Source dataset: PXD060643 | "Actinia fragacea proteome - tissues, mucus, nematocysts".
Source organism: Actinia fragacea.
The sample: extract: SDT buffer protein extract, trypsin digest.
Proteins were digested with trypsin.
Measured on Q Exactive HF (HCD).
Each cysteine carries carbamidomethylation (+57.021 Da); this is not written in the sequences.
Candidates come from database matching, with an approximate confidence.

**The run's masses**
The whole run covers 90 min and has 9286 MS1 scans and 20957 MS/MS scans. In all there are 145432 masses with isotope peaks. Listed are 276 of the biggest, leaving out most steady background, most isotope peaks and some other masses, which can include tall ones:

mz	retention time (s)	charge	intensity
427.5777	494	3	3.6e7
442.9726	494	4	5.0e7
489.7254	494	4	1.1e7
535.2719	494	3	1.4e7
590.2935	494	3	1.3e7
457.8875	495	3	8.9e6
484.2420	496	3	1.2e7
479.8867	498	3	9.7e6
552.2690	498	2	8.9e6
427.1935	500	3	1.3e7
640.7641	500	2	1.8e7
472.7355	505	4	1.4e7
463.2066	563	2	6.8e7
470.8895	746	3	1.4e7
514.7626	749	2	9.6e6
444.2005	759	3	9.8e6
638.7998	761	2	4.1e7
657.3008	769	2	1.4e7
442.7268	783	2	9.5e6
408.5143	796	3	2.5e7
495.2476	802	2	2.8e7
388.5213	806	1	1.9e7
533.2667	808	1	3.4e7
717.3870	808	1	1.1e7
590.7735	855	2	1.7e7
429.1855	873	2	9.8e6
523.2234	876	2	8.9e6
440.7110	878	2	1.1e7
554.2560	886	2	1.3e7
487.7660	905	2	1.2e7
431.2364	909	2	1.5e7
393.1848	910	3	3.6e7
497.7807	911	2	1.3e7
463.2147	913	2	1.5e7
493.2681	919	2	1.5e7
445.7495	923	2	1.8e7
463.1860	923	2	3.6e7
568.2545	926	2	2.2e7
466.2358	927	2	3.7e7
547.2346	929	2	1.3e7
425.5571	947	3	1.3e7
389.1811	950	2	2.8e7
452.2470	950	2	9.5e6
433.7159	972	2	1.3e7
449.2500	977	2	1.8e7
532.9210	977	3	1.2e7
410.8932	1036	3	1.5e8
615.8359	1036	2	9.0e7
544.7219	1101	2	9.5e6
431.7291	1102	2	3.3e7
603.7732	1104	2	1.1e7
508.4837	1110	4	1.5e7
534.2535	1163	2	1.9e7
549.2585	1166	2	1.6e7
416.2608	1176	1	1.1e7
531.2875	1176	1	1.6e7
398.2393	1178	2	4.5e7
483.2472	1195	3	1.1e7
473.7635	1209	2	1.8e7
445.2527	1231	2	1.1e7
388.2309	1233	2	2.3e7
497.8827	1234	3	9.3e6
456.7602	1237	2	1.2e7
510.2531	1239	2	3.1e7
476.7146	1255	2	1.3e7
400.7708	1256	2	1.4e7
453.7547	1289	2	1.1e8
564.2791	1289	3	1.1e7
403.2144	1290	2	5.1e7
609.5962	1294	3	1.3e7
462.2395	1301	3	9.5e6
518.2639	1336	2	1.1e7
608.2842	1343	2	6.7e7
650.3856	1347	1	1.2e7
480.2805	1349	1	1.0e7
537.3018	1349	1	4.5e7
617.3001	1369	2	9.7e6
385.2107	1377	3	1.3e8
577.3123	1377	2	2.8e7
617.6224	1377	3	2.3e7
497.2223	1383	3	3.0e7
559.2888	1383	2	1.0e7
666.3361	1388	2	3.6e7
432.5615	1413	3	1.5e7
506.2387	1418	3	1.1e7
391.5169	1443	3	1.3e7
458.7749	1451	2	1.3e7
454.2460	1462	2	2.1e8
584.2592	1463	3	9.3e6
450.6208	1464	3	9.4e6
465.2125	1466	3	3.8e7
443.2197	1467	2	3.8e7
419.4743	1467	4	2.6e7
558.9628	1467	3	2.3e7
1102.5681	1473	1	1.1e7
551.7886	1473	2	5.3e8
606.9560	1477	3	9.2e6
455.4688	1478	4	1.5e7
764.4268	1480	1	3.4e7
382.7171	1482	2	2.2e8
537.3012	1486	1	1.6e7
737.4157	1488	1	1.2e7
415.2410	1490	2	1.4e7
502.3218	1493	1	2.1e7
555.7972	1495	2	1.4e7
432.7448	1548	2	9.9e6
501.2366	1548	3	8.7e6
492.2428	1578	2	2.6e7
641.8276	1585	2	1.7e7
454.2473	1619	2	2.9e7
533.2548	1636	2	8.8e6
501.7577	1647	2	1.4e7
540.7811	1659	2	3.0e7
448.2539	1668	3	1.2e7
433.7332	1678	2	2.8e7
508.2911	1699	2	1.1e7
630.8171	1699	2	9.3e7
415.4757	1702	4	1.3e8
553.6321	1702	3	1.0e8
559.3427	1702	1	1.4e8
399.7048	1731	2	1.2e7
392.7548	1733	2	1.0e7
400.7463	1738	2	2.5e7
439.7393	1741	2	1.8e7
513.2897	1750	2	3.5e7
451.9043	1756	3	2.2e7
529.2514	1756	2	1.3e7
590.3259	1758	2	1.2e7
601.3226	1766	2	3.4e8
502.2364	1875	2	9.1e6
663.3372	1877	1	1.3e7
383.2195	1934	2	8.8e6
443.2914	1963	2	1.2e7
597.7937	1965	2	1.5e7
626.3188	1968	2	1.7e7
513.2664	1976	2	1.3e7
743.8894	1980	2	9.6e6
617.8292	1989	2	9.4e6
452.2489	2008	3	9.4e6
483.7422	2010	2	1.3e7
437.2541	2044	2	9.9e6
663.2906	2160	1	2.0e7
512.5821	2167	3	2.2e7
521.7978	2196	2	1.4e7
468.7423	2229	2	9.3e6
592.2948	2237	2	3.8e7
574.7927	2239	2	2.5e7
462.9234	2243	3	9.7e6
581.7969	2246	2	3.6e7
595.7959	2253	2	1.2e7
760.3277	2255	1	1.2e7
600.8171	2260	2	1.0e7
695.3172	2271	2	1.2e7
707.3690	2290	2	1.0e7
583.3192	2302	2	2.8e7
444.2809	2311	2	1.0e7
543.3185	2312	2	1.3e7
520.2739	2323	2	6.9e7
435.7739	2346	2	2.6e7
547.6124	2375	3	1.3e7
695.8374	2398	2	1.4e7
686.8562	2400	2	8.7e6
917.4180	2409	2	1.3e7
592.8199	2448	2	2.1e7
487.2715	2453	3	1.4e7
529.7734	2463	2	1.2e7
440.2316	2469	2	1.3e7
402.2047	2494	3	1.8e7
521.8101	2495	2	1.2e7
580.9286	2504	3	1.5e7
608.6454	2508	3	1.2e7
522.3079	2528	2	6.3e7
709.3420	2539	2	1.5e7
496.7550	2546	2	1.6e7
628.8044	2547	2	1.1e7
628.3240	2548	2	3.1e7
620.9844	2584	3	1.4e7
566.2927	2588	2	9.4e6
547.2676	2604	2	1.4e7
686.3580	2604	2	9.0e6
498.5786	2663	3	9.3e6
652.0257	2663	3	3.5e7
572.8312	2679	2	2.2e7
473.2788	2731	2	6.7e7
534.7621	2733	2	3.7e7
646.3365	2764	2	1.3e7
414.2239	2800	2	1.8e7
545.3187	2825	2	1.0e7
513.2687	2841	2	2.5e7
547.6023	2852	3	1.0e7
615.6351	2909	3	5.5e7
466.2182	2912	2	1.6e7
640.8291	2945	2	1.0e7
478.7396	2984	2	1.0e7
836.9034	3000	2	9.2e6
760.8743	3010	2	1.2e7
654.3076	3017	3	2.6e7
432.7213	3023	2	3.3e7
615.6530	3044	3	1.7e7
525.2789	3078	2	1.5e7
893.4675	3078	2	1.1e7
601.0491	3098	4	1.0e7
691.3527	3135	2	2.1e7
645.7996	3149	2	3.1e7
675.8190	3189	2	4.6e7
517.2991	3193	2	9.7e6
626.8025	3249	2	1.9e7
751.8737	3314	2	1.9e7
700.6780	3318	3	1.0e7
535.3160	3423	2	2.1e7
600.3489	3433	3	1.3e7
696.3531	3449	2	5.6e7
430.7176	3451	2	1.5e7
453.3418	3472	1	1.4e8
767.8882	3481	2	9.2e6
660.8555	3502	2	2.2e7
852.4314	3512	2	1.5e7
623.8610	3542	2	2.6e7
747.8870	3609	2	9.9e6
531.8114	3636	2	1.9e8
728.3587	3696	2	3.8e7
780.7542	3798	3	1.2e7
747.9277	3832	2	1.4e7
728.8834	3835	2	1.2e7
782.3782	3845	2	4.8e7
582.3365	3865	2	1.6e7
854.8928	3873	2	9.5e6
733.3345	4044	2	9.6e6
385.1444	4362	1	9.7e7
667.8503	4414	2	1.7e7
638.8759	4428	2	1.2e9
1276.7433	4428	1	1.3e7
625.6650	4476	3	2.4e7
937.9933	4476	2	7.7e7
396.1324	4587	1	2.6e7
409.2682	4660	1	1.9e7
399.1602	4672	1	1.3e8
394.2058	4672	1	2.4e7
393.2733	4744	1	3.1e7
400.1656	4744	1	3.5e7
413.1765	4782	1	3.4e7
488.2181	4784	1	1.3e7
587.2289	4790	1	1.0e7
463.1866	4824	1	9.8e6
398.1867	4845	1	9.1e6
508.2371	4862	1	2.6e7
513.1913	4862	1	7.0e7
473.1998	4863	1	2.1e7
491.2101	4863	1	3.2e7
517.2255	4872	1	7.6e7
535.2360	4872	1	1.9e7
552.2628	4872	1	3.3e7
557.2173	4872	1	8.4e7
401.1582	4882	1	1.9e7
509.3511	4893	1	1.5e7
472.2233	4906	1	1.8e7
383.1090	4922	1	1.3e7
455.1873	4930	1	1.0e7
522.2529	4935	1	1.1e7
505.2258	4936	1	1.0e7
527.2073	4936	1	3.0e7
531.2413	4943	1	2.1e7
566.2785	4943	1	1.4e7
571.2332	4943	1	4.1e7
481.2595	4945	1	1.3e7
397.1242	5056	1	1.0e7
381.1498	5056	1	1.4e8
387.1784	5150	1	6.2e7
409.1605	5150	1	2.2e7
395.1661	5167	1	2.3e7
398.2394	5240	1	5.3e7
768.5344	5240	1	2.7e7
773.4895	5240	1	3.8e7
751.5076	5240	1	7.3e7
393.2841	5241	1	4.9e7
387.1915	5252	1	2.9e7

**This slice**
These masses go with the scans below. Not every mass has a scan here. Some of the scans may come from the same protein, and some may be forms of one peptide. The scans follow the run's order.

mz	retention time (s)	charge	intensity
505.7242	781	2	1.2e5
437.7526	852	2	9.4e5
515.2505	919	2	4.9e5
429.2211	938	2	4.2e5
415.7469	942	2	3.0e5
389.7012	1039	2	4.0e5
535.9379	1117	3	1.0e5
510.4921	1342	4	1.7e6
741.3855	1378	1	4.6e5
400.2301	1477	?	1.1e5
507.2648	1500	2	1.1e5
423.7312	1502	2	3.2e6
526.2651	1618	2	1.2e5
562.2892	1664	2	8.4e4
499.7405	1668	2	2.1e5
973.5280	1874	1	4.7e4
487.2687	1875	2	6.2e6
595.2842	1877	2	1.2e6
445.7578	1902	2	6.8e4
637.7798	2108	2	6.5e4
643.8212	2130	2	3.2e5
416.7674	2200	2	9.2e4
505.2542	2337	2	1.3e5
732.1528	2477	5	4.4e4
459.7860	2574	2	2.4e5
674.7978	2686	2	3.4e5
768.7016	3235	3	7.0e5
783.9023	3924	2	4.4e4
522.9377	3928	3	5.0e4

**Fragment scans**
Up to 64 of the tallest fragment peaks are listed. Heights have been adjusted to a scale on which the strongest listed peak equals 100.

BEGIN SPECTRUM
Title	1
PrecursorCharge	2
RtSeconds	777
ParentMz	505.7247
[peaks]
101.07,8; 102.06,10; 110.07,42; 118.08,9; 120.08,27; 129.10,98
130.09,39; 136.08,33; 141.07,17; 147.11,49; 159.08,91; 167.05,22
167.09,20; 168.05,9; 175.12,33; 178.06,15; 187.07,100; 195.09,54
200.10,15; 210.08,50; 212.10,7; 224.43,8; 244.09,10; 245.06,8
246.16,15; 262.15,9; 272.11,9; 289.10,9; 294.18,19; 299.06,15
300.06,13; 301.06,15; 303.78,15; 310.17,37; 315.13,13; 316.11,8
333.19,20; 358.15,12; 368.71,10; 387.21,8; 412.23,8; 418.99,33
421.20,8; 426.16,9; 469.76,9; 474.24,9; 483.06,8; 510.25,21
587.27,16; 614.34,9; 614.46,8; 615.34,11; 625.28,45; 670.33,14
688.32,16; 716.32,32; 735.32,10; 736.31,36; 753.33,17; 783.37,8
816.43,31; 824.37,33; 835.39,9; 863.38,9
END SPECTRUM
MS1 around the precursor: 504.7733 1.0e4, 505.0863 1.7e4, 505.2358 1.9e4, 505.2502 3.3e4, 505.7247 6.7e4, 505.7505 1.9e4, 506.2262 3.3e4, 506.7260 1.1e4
Hits:
* DAAQDAEYK	99%
Source protein: Uncharacterized protein LOC116301037 (LOC116301037, A0A6P8IGJ0, Actinia tenebrosa)
Ion assignments: 101.07 is imm Q, 102.06 is imm E, 129.10 is y_1-H2O+, 130.09 is y_1-NH3+, 136.08 is imm Y, 147.11 is y_1+, 159.08 is a_2+, 187.07 is b_2+, 310.17 is y_2+, 315.13 is AQD internal, 316.11 is DAE internal, 421.20 is y_3-H2O+, 510.25 is y_4+, 625.28 is y_5+, 735.32 is y_6-H2O+, 736.31 is y_6-NH3+, 753.33 is y_6+, 824.37 is y_7+

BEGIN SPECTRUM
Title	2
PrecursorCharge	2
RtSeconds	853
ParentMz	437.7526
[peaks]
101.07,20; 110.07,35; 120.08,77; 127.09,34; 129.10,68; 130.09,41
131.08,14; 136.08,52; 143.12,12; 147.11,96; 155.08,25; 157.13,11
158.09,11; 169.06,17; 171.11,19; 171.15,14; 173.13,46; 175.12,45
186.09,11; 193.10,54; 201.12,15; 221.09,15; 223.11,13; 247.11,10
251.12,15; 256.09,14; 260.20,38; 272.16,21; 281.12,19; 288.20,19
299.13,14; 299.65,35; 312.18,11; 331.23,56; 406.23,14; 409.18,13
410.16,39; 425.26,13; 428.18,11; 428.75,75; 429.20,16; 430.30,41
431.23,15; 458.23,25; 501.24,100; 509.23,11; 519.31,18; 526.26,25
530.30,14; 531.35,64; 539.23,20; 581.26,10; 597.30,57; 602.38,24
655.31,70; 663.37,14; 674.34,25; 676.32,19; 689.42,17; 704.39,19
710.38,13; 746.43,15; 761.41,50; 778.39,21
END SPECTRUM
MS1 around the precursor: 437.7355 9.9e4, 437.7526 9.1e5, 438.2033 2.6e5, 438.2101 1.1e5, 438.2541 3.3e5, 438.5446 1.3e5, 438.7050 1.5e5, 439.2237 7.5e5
Hits:
* QGSATVALK	99%
Source protein: Proteasome subunit alpha type (LOC116300557, A0A6P8ICJ1, Actinia tenebrosa)
Ion assignments: 101.07 is a_1+, 129.10 is y_1-H2O+, 130.09 is y_1-NH3+, 147.11 is y_1+, 158.09 is a_2+, 169.06 is b_2-NH3+, 186.09 is b_2+, 256.09 is b_3-NH3+, 260.20 is y_2+, 272.16 is ATV internal, 331.23 is y_3+, 428.18 is b_5-NH3+, 428.75 is p-H2O++, 430.30 is y_4+, 526.26 is b_6-H2O+, 531.35 is y_5+, 597.30 is b_7-H2O+, 602.38 is y_6+, 689.42 is y_7+, 710.38 is b_8-H2O+, 746.43 is y_8+

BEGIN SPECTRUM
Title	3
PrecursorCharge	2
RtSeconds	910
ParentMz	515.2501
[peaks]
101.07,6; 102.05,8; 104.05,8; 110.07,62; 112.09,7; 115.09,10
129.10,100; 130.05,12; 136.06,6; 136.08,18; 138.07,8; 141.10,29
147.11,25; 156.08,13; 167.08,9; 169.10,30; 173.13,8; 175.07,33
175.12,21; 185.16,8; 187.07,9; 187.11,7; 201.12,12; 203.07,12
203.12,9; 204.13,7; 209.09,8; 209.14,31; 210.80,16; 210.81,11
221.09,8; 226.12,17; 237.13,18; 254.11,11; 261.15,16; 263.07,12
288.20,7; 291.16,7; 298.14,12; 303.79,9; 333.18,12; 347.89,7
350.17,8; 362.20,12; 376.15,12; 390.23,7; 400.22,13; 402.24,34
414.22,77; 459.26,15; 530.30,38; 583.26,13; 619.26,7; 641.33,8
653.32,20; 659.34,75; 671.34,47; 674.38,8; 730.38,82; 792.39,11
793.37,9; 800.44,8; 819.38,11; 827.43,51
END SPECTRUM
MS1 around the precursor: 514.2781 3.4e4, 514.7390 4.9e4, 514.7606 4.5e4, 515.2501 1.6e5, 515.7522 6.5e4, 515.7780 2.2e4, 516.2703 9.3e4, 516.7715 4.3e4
Hits:
* DSPAEQGGLR	99%
Source protein: Na(+)/H(+) exchange regulatory cofactor NHE-RF1-like (LOC116300885, A0A6P8IG82, Actinia tenebrosa)
Ion assignments: 101.07 is imm Q, 102.05 is imm E, 112.09 is imm R-NH3, 175.07 is a_2+, 175.12 is y_1+, 203.07 is b_2+, 288.20 is y_2+, 298.14 is PAE internal, 402.24 is y_4+, 414.22 is y_8++, 530.30 is y_5+, 641.33 is y_6-H2O+, 659.34 is y_6+, 730.38 is y_7+, 827.43 is y_8+

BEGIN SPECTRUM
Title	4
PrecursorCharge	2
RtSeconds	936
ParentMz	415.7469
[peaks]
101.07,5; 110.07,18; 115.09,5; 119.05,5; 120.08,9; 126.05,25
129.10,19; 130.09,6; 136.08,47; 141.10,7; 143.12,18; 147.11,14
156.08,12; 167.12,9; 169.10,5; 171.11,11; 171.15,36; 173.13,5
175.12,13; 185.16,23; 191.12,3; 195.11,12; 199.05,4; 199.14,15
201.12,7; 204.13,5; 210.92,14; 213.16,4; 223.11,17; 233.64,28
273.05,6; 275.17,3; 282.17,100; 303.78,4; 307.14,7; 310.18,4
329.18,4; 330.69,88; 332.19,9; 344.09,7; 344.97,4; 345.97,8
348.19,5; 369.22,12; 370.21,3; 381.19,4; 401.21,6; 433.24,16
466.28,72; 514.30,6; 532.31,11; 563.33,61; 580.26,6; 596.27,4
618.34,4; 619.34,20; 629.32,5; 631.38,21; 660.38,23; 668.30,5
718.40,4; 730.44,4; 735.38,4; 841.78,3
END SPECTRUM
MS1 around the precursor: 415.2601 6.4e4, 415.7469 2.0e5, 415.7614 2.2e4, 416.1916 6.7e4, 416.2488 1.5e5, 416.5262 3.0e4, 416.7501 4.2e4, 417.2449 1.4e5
Hits:
* VAPPPPPR	75%
Source protein: Titin-like isoform X1 (LOC116288816, A0A6P8H8G3, Actinia tenebrosa), if the peptide is right
Ion assignments: 141.10 is AP-CO internal, 143.12 is a_2+, 167.12 is PP-CO internal, 169.10 is AP internal, 171.11 is b_2+, 175.12 is y_1+, 195.11 is PP internal, 233.64 is y_4++, 282.17 is y_5++, 330.69 is y_6++, 369.22 is y_3+, 466.28 is y_4+, 563.33 is y_5+, 660.38 is y_6+

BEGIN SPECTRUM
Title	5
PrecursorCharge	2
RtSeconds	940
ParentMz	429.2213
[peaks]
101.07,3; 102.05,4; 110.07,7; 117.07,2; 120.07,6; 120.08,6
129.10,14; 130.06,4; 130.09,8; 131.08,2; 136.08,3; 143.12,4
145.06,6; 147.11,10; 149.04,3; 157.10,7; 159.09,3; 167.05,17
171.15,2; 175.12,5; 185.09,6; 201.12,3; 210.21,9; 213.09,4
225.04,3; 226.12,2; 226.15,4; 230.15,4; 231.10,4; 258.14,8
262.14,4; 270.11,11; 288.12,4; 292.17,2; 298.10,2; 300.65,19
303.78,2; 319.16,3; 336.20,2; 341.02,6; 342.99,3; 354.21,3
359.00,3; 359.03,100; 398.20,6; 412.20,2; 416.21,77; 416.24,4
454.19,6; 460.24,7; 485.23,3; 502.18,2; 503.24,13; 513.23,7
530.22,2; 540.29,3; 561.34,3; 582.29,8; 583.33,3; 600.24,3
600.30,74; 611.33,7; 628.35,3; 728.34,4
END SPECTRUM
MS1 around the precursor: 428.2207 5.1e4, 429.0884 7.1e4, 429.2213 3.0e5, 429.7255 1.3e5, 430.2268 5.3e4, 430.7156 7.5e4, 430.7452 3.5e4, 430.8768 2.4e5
Hits:
* SGIPSPGDK	99%
Source protein: Uncharacterized protein LOC116301037 (LOC116301037, A0A6P8IGJ0, Actinia tenebrosa)
Ion assignments: 117.07 is a_2+, 129.10 is y_1-H2O+, 130.09 is y_1-NH3+, 145.06 is b_2+, 147.11 is y_1+, 157.10 is PS-CO internal, 185.09 is PS internal, 230.15 is a_3+, 258.14 is b_3+, 262.14 is y_2+, 270.11 is PGD internal, 300.65 is y_6++, 319.16 is y_3+, 398.20 is y_4-H2O+, 416.21 is y_4+, 454.19 is PSPGD internal, 485.23 is y_5-H2O+, 503.24 is y_5+, 582.29 is y_6-H2O+, 600.30 is y_6+

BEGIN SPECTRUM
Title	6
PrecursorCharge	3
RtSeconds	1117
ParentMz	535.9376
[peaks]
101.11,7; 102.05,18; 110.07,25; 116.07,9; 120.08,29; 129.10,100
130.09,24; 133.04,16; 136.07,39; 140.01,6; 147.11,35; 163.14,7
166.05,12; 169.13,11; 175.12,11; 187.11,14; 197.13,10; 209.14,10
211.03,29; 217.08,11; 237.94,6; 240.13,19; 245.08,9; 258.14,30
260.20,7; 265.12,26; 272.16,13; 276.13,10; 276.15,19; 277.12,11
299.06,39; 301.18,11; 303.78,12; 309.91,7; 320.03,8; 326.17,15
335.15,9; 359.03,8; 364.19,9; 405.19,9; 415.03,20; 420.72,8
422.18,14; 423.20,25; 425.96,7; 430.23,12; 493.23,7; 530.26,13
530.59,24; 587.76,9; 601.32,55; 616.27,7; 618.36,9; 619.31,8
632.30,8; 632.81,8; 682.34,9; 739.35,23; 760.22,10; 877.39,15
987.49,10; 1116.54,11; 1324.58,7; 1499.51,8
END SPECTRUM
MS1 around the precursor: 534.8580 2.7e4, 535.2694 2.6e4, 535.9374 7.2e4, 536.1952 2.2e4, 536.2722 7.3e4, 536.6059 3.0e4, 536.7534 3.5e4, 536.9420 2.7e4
Hits:
* KDVFEEEKPVEEK	99%
Source protein: Titin-like isoform X1 (LOC116288816, A0A6P8H8G3, Actinia tenebrosa)
Ion assignments: 101.11 is a_1+, 102.05 is imm E, 120.08 is imm F, 129.10 is y_1-H2O+, 130.09 is y_1-NH3+, 147.11 is y_1+, 258.14 is y_2-H2O+, 276.15 is y_2+, 326.17 is b_3-NH3+, 405.19 is y_3+, 420.72 is y_7-H2O++, 493.23 is y_12+++, 530.26 is p-NH3+++, 530.59 is p-NH3+++ isotope, 601.32 is y_5+, 619.31 is b_5+, 632.30 is y_10++, 632.81 is y_10++ isotope, 739.35 is y_12++, 877.39 is b_7+, 987.49 is y_8+, 1116.54 is y_9+

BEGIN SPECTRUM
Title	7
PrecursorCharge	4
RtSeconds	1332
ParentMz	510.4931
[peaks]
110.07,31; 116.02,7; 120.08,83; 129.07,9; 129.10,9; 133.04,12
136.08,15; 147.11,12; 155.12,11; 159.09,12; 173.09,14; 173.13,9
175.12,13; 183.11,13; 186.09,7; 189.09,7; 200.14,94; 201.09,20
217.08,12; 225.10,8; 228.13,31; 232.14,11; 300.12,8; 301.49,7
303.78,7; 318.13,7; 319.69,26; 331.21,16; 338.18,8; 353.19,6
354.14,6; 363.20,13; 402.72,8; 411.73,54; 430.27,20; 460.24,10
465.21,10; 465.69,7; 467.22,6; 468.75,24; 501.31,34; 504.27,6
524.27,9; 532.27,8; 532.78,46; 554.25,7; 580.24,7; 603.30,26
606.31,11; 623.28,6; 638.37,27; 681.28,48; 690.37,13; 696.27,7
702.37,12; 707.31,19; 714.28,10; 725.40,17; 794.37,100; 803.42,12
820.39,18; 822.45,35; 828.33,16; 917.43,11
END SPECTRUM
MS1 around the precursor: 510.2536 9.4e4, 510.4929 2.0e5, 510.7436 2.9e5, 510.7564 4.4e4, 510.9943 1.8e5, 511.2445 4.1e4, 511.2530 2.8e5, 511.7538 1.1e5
Hits: unidentified

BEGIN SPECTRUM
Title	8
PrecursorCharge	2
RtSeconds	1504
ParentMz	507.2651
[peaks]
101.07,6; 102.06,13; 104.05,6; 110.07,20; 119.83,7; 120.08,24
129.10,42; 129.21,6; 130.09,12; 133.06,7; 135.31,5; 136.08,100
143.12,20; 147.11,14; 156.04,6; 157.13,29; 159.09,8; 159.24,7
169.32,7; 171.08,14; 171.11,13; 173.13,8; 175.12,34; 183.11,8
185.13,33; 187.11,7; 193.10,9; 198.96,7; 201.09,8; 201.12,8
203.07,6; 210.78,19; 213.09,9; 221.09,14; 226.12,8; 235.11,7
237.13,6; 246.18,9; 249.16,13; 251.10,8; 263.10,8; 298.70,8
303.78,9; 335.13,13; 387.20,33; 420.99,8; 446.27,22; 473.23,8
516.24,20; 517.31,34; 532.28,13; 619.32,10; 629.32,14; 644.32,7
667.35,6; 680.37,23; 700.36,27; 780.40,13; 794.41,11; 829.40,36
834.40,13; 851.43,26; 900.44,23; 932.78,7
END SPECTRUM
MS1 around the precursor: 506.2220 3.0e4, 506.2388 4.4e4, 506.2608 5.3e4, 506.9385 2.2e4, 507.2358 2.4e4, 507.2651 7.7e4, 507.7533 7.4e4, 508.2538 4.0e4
Hits:
* LAEALEPDR	99%
Source protein: Uncharacterized protein LOC116295562 (LOC116295562, A0A6P8I367, Actinia tenebrosa)
Ion assignments: 102.06 is imm E, 157.13 is a_2+, 175.12 is y_1+, 185.13 is b_2+, 387.20 is y_3+, 516.24 is y_4+, 629.32 is y_5+, 700.36 is y_6+, 829.40 is y_7+, 900.44 is y_8+

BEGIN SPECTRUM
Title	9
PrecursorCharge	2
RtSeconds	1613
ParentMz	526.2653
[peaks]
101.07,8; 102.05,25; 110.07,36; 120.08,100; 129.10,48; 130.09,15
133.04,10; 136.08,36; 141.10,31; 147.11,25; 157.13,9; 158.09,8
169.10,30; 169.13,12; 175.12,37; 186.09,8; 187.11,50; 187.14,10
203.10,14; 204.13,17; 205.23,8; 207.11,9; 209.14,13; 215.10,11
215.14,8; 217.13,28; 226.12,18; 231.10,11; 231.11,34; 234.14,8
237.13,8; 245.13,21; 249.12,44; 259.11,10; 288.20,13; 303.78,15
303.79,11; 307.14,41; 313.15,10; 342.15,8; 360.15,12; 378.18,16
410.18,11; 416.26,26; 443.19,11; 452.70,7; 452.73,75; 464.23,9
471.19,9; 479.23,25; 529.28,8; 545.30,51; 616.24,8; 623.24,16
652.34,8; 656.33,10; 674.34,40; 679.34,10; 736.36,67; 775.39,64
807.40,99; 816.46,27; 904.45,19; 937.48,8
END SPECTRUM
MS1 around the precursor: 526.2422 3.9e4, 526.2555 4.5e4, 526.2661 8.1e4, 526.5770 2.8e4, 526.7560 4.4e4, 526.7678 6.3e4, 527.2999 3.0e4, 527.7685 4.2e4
Hits:
* FPAGSITACK	99%
Source protein: Uncharacterized protein LOC116295562 (LOC116295562, A0A6P8I367, Actinia tenebrosa)
Ion assignments: 120.08 is imm F, 129.10 is y_1-H2O+, 130.09 is y_1-NH3+, 133.04 is imm C(cam), 147.11 is y_1+, 217.13 is a_2+, 226.12 is PAG internal, 245.13 is b_2+, 307.14 is y_2+, 313.15 is PAGS internal, 378.18 is y_3+, 452.73 is y_9++, 479.23 is y_4+, 656.33 is b_7-H2O+, 674.34 is b_7+, 679.34 is y_6+, 736.36 is y_7+, 807.40 is y_8+, 904.45 is y_9+

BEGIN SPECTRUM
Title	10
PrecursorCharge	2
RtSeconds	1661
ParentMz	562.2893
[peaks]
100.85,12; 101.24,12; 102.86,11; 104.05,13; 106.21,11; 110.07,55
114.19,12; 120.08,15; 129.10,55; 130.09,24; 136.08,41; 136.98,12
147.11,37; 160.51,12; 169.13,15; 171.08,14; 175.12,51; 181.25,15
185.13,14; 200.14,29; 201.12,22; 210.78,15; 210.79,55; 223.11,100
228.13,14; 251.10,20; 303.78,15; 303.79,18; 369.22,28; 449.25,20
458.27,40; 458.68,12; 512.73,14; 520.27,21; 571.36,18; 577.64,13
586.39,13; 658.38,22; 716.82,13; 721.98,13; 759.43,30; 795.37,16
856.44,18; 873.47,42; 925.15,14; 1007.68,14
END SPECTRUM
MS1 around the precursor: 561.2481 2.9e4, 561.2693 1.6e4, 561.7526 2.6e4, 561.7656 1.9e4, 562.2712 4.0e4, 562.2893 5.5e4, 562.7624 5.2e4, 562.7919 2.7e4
Hits:
* SYNTSLPVSR	99%
Source protein: Proteasome subunit alpha type (LOC116300557, A0A6P8ICJ1, Actinia tenebrosa)
Ion assignments: 136.08 is imm Y, 175.12 is y_1+, 223.11 is a_2+, 251.10 is b_2+, 458.27 is y_4+, 571.36 is y_5+, 658.38 is y_6+, 759.43 is y_7+, 856.44 is y_8-NH3+, 873.47 is y_8+

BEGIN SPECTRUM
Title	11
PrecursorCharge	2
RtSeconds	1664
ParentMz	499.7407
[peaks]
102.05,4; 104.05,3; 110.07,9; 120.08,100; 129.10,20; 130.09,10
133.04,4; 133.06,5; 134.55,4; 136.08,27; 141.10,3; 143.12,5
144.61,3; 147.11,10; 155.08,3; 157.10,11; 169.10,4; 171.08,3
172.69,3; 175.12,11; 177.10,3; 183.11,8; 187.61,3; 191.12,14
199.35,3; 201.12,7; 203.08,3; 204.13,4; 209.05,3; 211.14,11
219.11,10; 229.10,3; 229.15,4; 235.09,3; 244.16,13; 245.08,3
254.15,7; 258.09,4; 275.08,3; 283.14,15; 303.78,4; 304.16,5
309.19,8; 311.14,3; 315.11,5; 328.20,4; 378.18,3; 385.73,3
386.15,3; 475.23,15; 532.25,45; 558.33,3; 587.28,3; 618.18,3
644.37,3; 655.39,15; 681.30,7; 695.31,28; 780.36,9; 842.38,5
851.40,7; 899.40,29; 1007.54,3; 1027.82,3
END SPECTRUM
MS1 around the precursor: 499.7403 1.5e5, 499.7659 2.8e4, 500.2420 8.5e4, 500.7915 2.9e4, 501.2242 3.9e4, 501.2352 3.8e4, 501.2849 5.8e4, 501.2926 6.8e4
Hits:
* VGFYGPCAK	99%
Source protein: ZP domain-containing protein-like (LOC116301743, A0A6P8IJU4, Actinia tenebrosa)
Ion assignments: 120.08 is imm F, 129.10 is a_2+, 130.09 is y_1-NH3+, 133.04 is imm C(cam), 136.08 is imm Y, 147.11 is y_1+, 155.08 is GP internal, 157.10 is b_2+, 201.12 is y_2-NH3+, 258.09 is PC internal, 283.14 is FY-CO internal, 304.16 is b_3+, 311.14 is FY internal, 315.11 is GPC internal, 378.18 is y_3+, 386.15 is GPCA internal, 475.23 is y_4+, 532.25 is y_5+, 695.31 is y_6+, 842.38 is y_7+, 899.40 is y_8+

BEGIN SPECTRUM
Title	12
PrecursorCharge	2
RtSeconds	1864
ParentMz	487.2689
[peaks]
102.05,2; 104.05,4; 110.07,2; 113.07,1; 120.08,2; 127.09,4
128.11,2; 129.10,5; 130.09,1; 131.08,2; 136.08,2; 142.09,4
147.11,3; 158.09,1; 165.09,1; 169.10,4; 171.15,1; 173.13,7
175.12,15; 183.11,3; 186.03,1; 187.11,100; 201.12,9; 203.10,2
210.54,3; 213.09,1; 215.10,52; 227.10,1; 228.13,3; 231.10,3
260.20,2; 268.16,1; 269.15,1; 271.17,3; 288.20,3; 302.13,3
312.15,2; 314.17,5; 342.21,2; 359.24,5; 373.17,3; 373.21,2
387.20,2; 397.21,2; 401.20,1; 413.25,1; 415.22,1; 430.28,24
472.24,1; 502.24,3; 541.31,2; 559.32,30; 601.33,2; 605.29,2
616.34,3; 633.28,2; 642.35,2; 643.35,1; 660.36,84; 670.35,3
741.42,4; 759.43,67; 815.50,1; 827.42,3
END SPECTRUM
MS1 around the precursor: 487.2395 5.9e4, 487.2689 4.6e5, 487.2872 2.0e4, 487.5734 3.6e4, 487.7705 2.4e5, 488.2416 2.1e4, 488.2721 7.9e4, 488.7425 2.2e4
Hits:
* DVVTEAAIR	99%
Source protein: Receptor expression-enhancing protein (LOC116307496, A0A6P8J6W4, Actinia tenebrosa)
Ion assignments: 102.05 is imm E, 158.09 is y_1-NH3+, 173.13 is VT-CO internal, 175.12 is y_1+, 183.11 is VT-H2O internal, 187.11 is a_2+, 201.12 is VT internal, 203.10 is TE-CO internal, 213.09 is TE-H2O internal, 215.10 is b_2+, 231.10 is TE internal, 271.17 is y_2-NH3+, 288.20 is y_2+, 302.13 is TEA internal, 314.17 is b_3+, 342.21 is y_3-NH3+, 359.24 is y_3+, 373.17 is TEAA internal, 397.21 is b_4-H2O+, 401.20 is VTEA internal, 413.25 is y_4-NH3+, 415.22 is b_4+, 430.28 is y_4+, 541.31 is y_5-H2O+, 559.32 is y_5+, 642.35 is y_6-H2O+, 660.36 is y_6+, 741.42 is y_7-H2O+, 759.43 is y_7+

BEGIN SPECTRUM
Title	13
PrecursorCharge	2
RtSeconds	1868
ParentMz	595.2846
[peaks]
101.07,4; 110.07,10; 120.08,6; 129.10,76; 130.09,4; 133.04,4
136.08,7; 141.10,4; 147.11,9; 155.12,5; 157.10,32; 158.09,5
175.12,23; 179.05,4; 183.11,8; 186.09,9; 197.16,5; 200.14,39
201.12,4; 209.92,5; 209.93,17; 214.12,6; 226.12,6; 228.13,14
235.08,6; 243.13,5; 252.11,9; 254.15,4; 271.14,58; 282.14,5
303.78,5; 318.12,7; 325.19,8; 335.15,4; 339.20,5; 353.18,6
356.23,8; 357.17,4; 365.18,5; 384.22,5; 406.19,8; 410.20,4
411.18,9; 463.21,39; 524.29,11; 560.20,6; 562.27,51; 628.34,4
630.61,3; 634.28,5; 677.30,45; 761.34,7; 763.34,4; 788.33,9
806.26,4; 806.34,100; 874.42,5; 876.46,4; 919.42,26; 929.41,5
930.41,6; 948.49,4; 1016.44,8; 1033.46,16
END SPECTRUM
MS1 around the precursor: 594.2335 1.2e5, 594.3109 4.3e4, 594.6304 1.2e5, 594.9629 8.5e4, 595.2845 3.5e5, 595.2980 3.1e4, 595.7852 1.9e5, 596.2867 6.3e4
Hits:
* GVNIEDVGACR	99%
Source protein: Uncharacterized protein LOC116288555 isoform X2 (LOC116288555, A0A6P8HF24, Actinia tenebrosa)
Ion assignments: 129.10 is a_2+, 133.04 is imm C(cam), 157.10 is b_2+, 158.09 is y_1-NH3+, 175.12 is y_1+, 200.14 is NI-CO internal, 214.12 is VN internal, 228.13 is NI internal, 243.13 is IE internal, 271.14 is b_3+, 318.12 is y_2-NH3+, 335.15 is y_2+, 356.23 is a_4+, 357.17 is NIE internal, 384.22 is b_4+, 406.19 is y_3+, 463.21 is y_4+, 562.27 is y_5+, 677.30 is y_6+, 788.33 is y_7-H2O+, 806.34 is y_7+, 919.42 is y_8+, 1016.44 is y_9-NH3+, 1033.46 is y_9+

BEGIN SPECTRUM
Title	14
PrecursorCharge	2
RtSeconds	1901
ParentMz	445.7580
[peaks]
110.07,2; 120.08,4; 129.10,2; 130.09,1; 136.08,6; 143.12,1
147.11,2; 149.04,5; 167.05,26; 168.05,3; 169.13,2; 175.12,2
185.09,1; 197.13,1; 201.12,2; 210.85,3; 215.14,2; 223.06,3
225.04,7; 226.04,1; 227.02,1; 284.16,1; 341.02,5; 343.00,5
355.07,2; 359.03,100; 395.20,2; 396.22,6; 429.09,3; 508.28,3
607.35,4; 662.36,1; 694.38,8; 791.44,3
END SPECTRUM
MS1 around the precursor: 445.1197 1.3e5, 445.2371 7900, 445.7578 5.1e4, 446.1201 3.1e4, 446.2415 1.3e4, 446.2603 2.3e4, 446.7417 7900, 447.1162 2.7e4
Hits:
* VPSVIGYR	99%
Source protein: Uncharacterized protein LOC116295159 (LOC116295159, A0A6P8HTM5, Actinia tenebrosa)
Ion assignments: 136.08 is imm Y, 169.13 is a_2+, 175.12 is y_1+, 197.13 is b_2+, 284.16 is b_3+, 395.20 is y_3+, 396.22 is y_7++, 508.28 is y_4+, 607.35 is y_5+, 694.38 is y_6+, 791.44 is y_7+

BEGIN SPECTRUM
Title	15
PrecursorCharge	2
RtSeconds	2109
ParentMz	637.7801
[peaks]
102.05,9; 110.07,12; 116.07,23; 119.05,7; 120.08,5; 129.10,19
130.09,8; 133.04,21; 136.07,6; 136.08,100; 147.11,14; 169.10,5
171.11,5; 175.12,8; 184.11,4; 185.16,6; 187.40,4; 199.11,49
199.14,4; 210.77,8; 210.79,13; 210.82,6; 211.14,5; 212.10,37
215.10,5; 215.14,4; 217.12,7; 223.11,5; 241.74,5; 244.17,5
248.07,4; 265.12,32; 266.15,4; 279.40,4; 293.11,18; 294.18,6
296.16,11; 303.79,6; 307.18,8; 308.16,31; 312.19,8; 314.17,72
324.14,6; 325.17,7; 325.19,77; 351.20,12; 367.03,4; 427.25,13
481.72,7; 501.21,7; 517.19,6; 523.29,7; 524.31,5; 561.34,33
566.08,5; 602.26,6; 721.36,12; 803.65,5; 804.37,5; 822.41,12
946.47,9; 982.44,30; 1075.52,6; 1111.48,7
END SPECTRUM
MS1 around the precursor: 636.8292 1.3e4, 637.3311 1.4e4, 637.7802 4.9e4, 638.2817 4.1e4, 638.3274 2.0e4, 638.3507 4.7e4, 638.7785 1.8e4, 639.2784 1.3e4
Hits:
* YECTCPIGFK	99%
Source protein: Fibropellin-1-like (LOC116299776, A0A6P8I8G8, Actinia tenebrosa)
Ion assignments: 102.05 is imm E, 120.08 is imm F, 129.10 is y_1-H2O+, 130.09 is y_1-NH3+, 133.04 is imm C(cam), 136.08 is imm Y, 147.11 is y_1+, 265.12 is a_2+, 293.11 is b_2+, 294.18 is y_2+, 351.20 is y_3+, 561.34 is y_5+, 721.36 is y_6+, 822.41 is y_7+, 982.44 is y_8+, 1111.48 is y_9+

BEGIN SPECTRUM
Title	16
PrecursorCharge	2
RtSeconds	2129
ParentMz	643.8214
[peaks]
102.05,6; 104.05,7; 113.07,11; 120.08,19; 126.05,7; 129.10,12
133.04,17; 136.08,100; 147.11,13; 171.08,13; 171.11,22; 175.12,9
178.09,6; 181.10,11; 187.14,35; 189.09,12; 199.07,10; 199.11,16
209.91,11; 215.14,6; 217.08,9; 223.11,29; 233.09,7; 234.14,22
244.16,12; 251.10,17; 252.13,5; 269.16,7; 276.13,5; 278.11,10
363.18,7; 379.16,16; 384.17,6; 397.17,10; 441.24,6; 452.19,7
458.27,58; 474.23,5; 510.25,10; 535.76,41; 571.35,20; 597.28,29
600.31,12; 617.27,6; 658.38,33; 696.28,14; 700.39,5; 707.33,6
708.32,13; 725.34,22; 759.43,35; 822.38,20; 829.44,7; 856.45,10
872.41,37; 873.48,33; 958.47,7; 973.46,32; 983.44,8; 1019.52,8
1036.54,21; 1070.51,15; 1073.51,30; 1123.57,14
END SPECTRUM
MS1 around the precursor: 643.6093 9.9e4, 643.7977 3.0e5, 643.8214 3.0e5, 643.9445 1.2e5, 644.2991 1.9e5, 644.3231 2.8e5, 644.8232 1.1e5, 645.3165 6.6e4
Compared with scan 10, this peptide measures about 163.06 Da heavier. Shared peaks include scan 10's y_1+, y_4+, y_5+, y_6+ and y_7+. Moved by the same mass: that scan's y_8+ to 1036.54 (y_9+ here).
Hits:
* YSYNTSLPVSR	99%
Source protein: Proteasome subunit alpha type (LOC116300557, A0A6P8ICJ1, Actinia tenebrosa)
Ion assignments: 136.08 is imm Y, 175.12 is y_1+, 223.11 is a_2+, 233.09 is b_2-H2O+, 251.10 is b_2+, 379.16 is YNT internal, 441.24 is y_4-NH3+, 458.27 is y_4+, 510.25 is y_9-NH3++, 571.35 is y_5+, 658.38 is y_6+, 759.43 is y_7+, 856.45 is y_8-NH3+, 1036.54 is y_9+, 1123.57 is y_10+

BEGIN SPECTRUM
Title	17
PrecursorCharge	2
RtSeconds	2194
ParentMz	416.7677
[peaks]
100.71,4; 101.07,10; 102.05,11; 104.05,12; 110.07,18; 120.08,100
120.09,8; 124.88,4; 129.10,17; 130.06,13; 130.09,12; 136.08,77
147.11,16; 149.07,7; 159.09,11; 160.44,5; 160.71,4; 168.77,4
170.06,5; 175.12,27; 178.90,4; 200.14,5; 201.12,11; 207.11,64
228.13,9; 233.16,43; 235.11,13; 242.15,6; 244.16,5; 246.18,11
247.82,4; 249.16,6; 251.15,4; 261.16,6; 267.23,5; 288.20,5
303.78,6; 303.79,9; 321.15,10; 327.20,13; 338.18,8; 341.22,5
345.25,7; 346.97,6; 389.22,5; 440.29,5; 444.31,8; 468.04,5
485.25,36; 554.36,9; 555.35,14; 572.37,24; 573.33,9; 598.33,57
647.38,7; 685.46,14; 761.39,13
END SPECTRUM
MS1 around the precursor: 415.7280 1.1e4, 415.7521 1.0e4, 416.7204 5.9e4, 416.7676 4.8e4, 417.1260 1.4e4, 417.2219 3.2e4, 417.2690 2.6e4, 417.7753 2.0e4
Hits:
* FLQVVVK	99%
Source protein: ZP domain-containing protein-like (LOC116301743, A0A6P8IJU4, Actinia tenebrosa)
Ion assignments: 101.07 is imm Q, 120.08 is imm F, 129.10 is y_1-H2O+, 130.09 is y_1-NH3+, 147.11 is y_1+, 233.16 is a_2+, 246.18 is y_2+, 261.16 is b_2+, 327.20 is QVV internal, 341.22 is LQV internal, 345.25 is y_3+, 389.22 is b_3+, 440.29 is LQVV internal, 444.31 is y_4+, 555.35 is y_5-NH3+, 572.37 is y_5+, 685.46 is y_6+

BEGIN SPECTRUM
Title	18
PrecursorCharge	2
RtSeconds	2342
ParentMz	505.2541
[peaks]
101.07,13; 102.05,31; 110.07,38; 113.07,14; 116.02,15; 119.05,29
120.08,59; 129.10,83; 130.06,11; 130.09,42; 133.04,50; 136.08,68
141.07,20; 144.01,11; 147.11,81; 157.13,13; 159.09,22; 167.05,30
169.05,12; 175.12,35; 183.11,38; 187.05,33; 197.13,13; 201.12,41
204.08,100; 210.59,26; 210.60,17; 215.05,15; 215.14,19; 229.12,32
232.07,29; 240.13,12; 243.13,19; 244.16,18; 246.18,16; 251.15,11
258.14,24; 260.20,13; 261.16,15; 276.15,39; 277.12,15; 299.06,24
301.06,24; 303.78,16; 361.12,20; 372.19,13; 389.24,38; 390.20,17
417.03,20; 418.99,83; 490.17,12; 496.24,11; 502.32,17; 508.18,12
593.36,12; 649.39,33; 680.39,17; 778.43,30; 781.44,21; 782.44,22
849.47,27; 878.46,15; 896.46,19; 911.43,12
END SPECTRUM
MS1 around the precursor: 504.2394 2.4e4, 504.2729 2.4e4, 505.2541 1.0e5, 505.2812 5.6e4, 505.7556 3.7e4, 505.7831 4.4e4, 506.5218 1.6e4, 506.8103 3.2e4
Hits:
* CAEFLLEK	99%
Source protein: Myotrophin-like (LOC116286781, A0A6P8GY91, Actinia tenebrosa)
Ion assignments: 102.05 is imm E, 120.08 is imm F, 129.10 is y_1-H2O+, 130.09 is y_1-NH3+, 133.04 is a_1+, 147.11 is y_1+, 204.08 is a_2+, 232.07 is b_2+, 258.14 is y_2-H2O+, 276.15 is y_2+, 361.12 is b_3+, 372.19 is EFL-H2O internal, 389.24 is y_3+, 390.20 is EFL internal, 490.17 is b_4-H2O+, 496.24 is p-H2O++, 502.32 is y_4+, 508.18 is b_4+, 649.39 is y_5+, 778.43 is y_6+, 849.47 is y_7+

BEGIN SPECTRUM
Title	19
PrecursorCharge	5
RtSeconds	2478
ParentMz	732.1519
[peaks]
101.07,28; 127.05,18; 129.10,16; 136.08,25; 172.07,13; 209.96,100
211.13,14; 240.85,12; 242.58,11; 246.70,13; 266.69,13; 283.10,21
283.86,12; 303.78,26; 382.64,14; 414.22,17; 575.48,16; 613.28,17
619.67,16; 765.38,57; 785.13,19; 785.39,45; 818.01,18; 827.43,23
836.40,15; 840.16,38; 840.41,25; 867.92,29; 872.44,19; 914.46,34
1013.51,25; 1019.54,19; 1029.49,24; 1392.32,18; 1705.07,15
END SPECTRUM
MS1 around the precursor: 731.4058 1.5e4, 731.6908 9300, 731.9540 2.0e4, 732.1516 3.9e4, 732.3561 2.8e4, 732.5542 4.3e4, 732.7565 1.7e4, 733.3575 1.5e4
Hits:
* GNQGYGFNLHGDKN(deam)QPGQTISAVDKDSPAEQGGLR	20%
* GNQGYGFN(deam)LHGDKNQPGQTISAVDKDSPAEQGGLR	15%
* GNQGYGFNLHGDKNQPGQTISAVDKDSPAEQGGLR isolated at M+1	10%
* GNQGYGFNLHGDKNQ(deam)PGQTISAVDKDSPAEQGGLR	5%
A deamidated peptide is hard to tell from a heavier isotope of the unmodified one.
Source protein: Na(+)/H(+) exchange regulatory cofactor NHE-RF1-like (LOC116300885, A0A6P8IG82, Actinia tenebrosa), if the peptide is right
Ion assignments for the first candidate: 101.07 is imm Q, 136.08 is imm Y, 172.07 is b_2+, 283.10 is b_3-NH3+, 414.22 is y_8++, 765.38 is y_15++, 827.43 is y_8+, 872.44 is y_17++, 914.46 is y_9+, 1013.51 is y_20++, 1029.49 is y_10+

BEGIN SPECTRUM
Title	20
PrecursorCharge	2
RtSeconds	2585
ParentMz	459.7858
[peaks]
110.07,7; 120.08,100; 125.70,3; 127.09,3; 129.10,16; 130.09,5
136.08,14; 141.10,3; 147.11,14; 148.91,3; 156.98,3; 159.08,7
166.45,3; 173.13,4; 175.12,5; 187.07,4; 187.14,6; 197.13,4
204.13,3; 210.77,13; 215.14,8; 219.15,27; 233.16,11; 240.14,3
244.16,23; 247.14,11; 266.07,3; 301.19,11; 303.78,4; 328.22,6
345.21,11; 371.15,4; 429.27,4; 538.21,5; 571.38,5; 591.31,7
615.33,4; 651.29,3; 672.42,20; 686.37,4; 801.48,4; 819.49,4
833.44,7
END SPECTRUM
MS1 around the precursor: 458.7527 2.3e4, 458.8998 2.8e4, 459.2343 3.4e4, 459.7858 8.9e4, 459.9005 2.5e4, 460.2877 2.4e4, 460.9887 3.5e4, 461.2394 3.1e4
Hits:
* VFTIITPK	99%
Source protein: a variant or close relative of Uncharacterized protein LOC116295620 isoform X1 (LOC116295620, A0A6P8I381, Actinia tenebrosa)
Ion assignments: 120.08 is imm F, 129.10 is y_1-H2O+, 130.09 is y_1-NH3+, 147.11 is y_1+, 187.14 is TI-CO internal, 197.13 is TI-H2O internal, 215.14 is TI internal, 219.15 is a_2+, 244.16 is y_2+, 247.14 is b_2+, 328.22 is TII internal, 345.21 is y_3+, 429.27 is TIIT internal, 571.38 is y_5+, 672.42 is y_6+, 801.48 is y_7-H2O+, 819.49 is y_7+

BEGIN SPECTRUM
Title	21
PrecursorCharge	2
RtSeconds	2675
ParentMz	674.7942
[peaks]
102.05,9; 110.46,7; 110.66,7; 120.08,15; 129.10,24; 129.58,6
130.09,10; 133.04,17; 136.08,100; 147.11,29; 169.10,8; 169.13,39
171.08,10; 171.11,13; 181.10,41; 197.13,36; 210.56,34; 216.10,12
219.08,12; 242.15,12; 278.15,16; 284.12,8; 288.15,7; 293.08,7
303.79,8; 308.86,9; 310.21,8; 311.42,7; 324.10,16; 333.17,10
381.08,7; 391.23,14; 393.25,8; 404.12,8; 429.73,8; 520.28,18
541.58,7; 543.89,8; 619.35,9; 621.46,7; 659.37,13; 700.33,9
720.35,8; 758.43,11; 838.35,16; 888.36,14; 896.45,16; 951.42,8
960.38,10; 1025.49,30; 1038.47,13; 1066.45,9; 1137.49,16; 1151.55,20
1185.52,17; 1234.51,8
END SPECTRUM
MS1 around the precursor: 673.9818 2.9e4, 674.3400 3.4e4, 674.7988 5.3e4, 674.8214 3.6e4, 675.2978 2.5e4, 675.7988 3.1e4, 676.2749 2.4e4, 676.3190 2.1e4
Hits: no confident match

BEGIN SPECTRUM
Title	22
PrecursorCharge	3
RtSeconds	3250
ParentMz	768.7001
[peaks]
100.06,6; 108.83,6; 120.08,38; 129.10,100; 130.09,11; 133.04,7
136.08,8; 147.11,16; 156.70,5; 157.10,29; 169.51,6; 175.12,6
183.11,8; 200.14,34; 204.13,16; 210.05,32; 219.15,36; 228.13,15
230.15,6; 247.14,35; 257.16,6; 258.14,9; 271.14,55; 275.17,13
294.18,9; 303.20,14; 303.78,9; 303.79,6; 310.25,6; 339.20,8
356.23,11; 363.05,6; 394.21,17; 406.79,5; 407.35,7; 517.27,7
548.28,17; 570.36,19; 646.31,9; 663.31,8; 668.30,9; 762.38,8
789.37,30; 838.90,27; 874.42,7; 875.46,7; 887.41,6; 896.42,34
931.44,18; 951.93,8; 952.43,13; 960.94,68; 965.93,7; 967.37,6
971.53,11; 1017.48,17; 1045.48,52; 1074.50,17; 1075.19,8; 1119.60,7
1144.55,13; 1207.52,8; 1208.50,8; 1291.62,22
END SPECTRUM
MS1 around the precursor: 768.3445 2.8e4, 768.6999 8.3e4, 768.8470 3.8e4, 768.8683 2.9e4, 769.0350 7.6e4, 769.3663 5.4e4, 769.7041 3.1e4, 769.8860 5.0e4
Hits:
* GVNIEDVGACREELVDCLQK	99%
Source protein: Uncharacterized protein LOC116288555 isoform X2 (LOC116288555, A0A6P8HF24, Actinia tenebrosa)
Ion assignments: 129.10 is a_2+, 130.09 is y_1-NH3+, 133.04 is imm C(cam), 147.11 is y_1+, 157.10 is b_2+, 200.14 is NI-CO internal, 228.13 is NI internal, 257.16 is y_2-H2O+, 258.14 is y_2-NH3+, 271.14 is b_3+, 275.17 is y_2+, 548.28 is y_4+, 663.31 is y_5+, 762.38 is y_6+, 789.37 is y_13++, 838.90 is y_14++, 875.46 is y_7+, 887.41 is y_15-H2O++, 896.42 is y_15++, 951.93 is y_16-H2O++, 952.43 is y_16-NH3++, 960.94 is y_16++, 1017.48 is y_17++, 1074.50 is y_18++

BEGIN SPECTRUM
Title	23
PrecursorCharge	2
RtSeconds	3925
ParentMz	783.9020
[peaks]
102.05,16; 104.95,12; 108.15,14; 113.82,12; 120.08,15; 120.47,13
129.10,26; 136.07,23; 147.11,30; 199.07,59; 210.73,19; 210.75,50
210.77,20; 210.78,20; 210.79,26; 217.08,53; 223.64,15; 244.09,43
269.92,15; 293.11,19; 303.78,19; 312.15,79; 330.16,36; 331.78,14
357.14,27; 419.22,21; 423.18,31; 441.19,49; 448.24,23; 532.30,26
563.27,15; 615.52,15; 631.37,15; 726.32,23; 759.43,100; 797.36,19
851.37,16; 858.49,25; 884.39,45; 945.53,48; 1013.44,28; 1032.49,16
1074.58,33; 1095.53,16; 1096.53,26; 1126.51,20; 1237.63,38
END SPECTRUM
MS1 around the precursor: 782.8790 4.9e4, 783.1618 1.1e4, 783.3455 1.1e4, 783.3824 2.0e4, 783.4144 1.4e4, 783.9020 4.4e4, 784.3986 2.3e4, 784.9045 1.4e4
Hits:
* DTLYESVGAVLQGSK	99%
Source protein: Ribosomal protein (LOC116298102, A0A6P8IAQ9, Actinia tenebrosa)
Ion assignments: 102.05 is imm E, 129.10 is y_1-H2O+, 136.07 is imm Y, 147.11 is y_1+, 199.07 is b_2-H2O+, 217.08 is b_2+, 293.11 is YE internal, 312.15 is b_3-H2O+, 330.16 is b_3+, 419.22 is y_4+, 532.30 is y_5+, 631.37 is y_6+, 759.43 is y_8+, 858.49 is y_9+, 945.53 is y_10+, 1074.58 is y_11+, 1237.63 is y_12+

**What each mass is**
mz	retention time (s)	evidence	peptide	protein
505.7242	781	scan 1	DAAQDAEYK	Uncharacterized protein LOC116301037 (A0A6P8IGJ0)
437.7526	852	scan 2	QGSATVALK	Proteasome subunit alpha type (A0A6P8ICJ1)
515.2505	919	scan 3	DSPAEQGGLR	Na(+)/H(+) exchange regulatory cofactor NHE-RF1-like (A0A6P8IG82)
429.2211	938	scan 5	SGIPSPGDK	Uncharacterized protein LOC116301037 (A0A6P8IGJ0)
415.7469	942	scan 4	VAPPPPPR (uncertain)	Titin-like isoform X1 (A0A6P8H8G3), if the peptide is right
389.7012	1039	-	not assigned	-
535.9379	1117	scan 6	KDVFEEEKPVEEK	Titin-like isoform X1 (A0A6P8H8G3)
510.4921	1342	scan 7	not assigned	-
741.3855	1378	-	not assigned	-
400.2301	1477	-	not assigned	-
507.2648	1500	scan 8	LAEALEPDR	Uncharacterized protein LOC116295562 (A0A6P8I367)
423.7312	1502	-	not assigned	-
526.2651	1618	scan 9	FPAGSITACK	Uncharacterized protein LOC116295562 (A0A6P8I367)
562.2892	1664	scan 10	SYNTSLPVSR	Proteasome subunit alpha type (A0A6P8ICJ1)
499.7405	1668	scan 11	VGFYGPCAK	ZP domain-containing protein-like (A0A6P8IJU4)
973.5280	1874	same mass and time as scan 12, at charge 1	DVVTEAAIR	Receptor expression-enhancing protein (A0A6P8J6W4)
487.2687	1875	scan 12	DVVTEAAIR	Receptor expression-enhancing protein (A0A6P8J6W4)
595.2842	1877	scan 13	GVNIEDVGACR	Uncharacterized protein LOC116288555 isoform X2 (A0A6P8HF24)
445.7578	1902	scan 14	VPSVIGYR	Uncharacterized protein LOC116295159 (A0A6P8HTM5)
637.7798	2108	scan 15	YECTCPIGFK	Fibropellin-1-like (A0A6P8I8G8)
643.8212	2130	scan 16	YSYNTSLPVSR	Proteasome subunit alpha type (A0A6P8ICJ1)
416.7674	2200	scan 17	FLQVVVK	ZP domain-containing protein-like (A0A6P8IJU4)
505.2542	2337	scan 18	CAEFLLEK	Myotrophin-like (A0A6P8GY91)
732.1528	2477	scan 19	GNQGYGFNLHGDKN(deam)QPGQTISAVDKDSPAEQGGLR (only a guess)	Na(+)/H(+) exchange regulatory cofactor NHE-RF1-like (A0A6P8IG82), if the peptide is right
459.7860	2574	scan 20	VFTIITPK	a variant or close relative of Uncharacterized protein LOC116295620 isoform X1 (A0A6P8I381)
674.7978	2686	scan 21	not assigned	-
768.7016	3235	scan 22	GVNIEDVGACREELVDCLQK	Uncharacterized protein LOC116288555 isoform X2 (A0A6P8HF24)
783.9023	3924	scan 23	DTLYESVGAVLQGSK	Ribosomal protein (A0A6P8IAQ9)
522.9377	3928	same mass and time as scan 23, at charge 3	DTLYESVGAVLQGSK	Ribosomal protein (A0A6P8IAQ9)

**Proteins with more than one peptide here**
- Scans 1 and 5: 2 peptides of Uncharacterized protein LOC116301037 (LOC116301037, A0A6P8IGJ0, Actinia tenebrosa). These scans cover residues 488-496 and 641-649 of its 3003 residues.
- Scans 2, 10 and 16: 3 peptides of Proteasome subunit alpha type (LOC116300557, A0A6P8ICJ1, Actinia tenebrosa). These scans cover residues 31-39 and 97-107 of its 274 residues.
- Scans 8 and 9: 2 peptides of Uncharacterized protein LOC116295562 (LOC116295562, A0A6P8I367, Actinia tenebrosa). These scans cover residues 41-49 and 207-216 of its 280 residues.
- Scans 11 and 17: 2 peptides of ZP domain-containing protein-like (LOC116301743, A0A6P8IJU4, Actinia tenebrosa). These scans cover residues 104-112 and 529-535 of its 722 residues.
- Scans 13 and 22: 2 peptides of Uncharacterized protein LOC116288555 isoform X2 (LOC116288555, A0A6P8HF24, Actinia tenebrosa). These scans cover residues 84-103 of its 117 residues.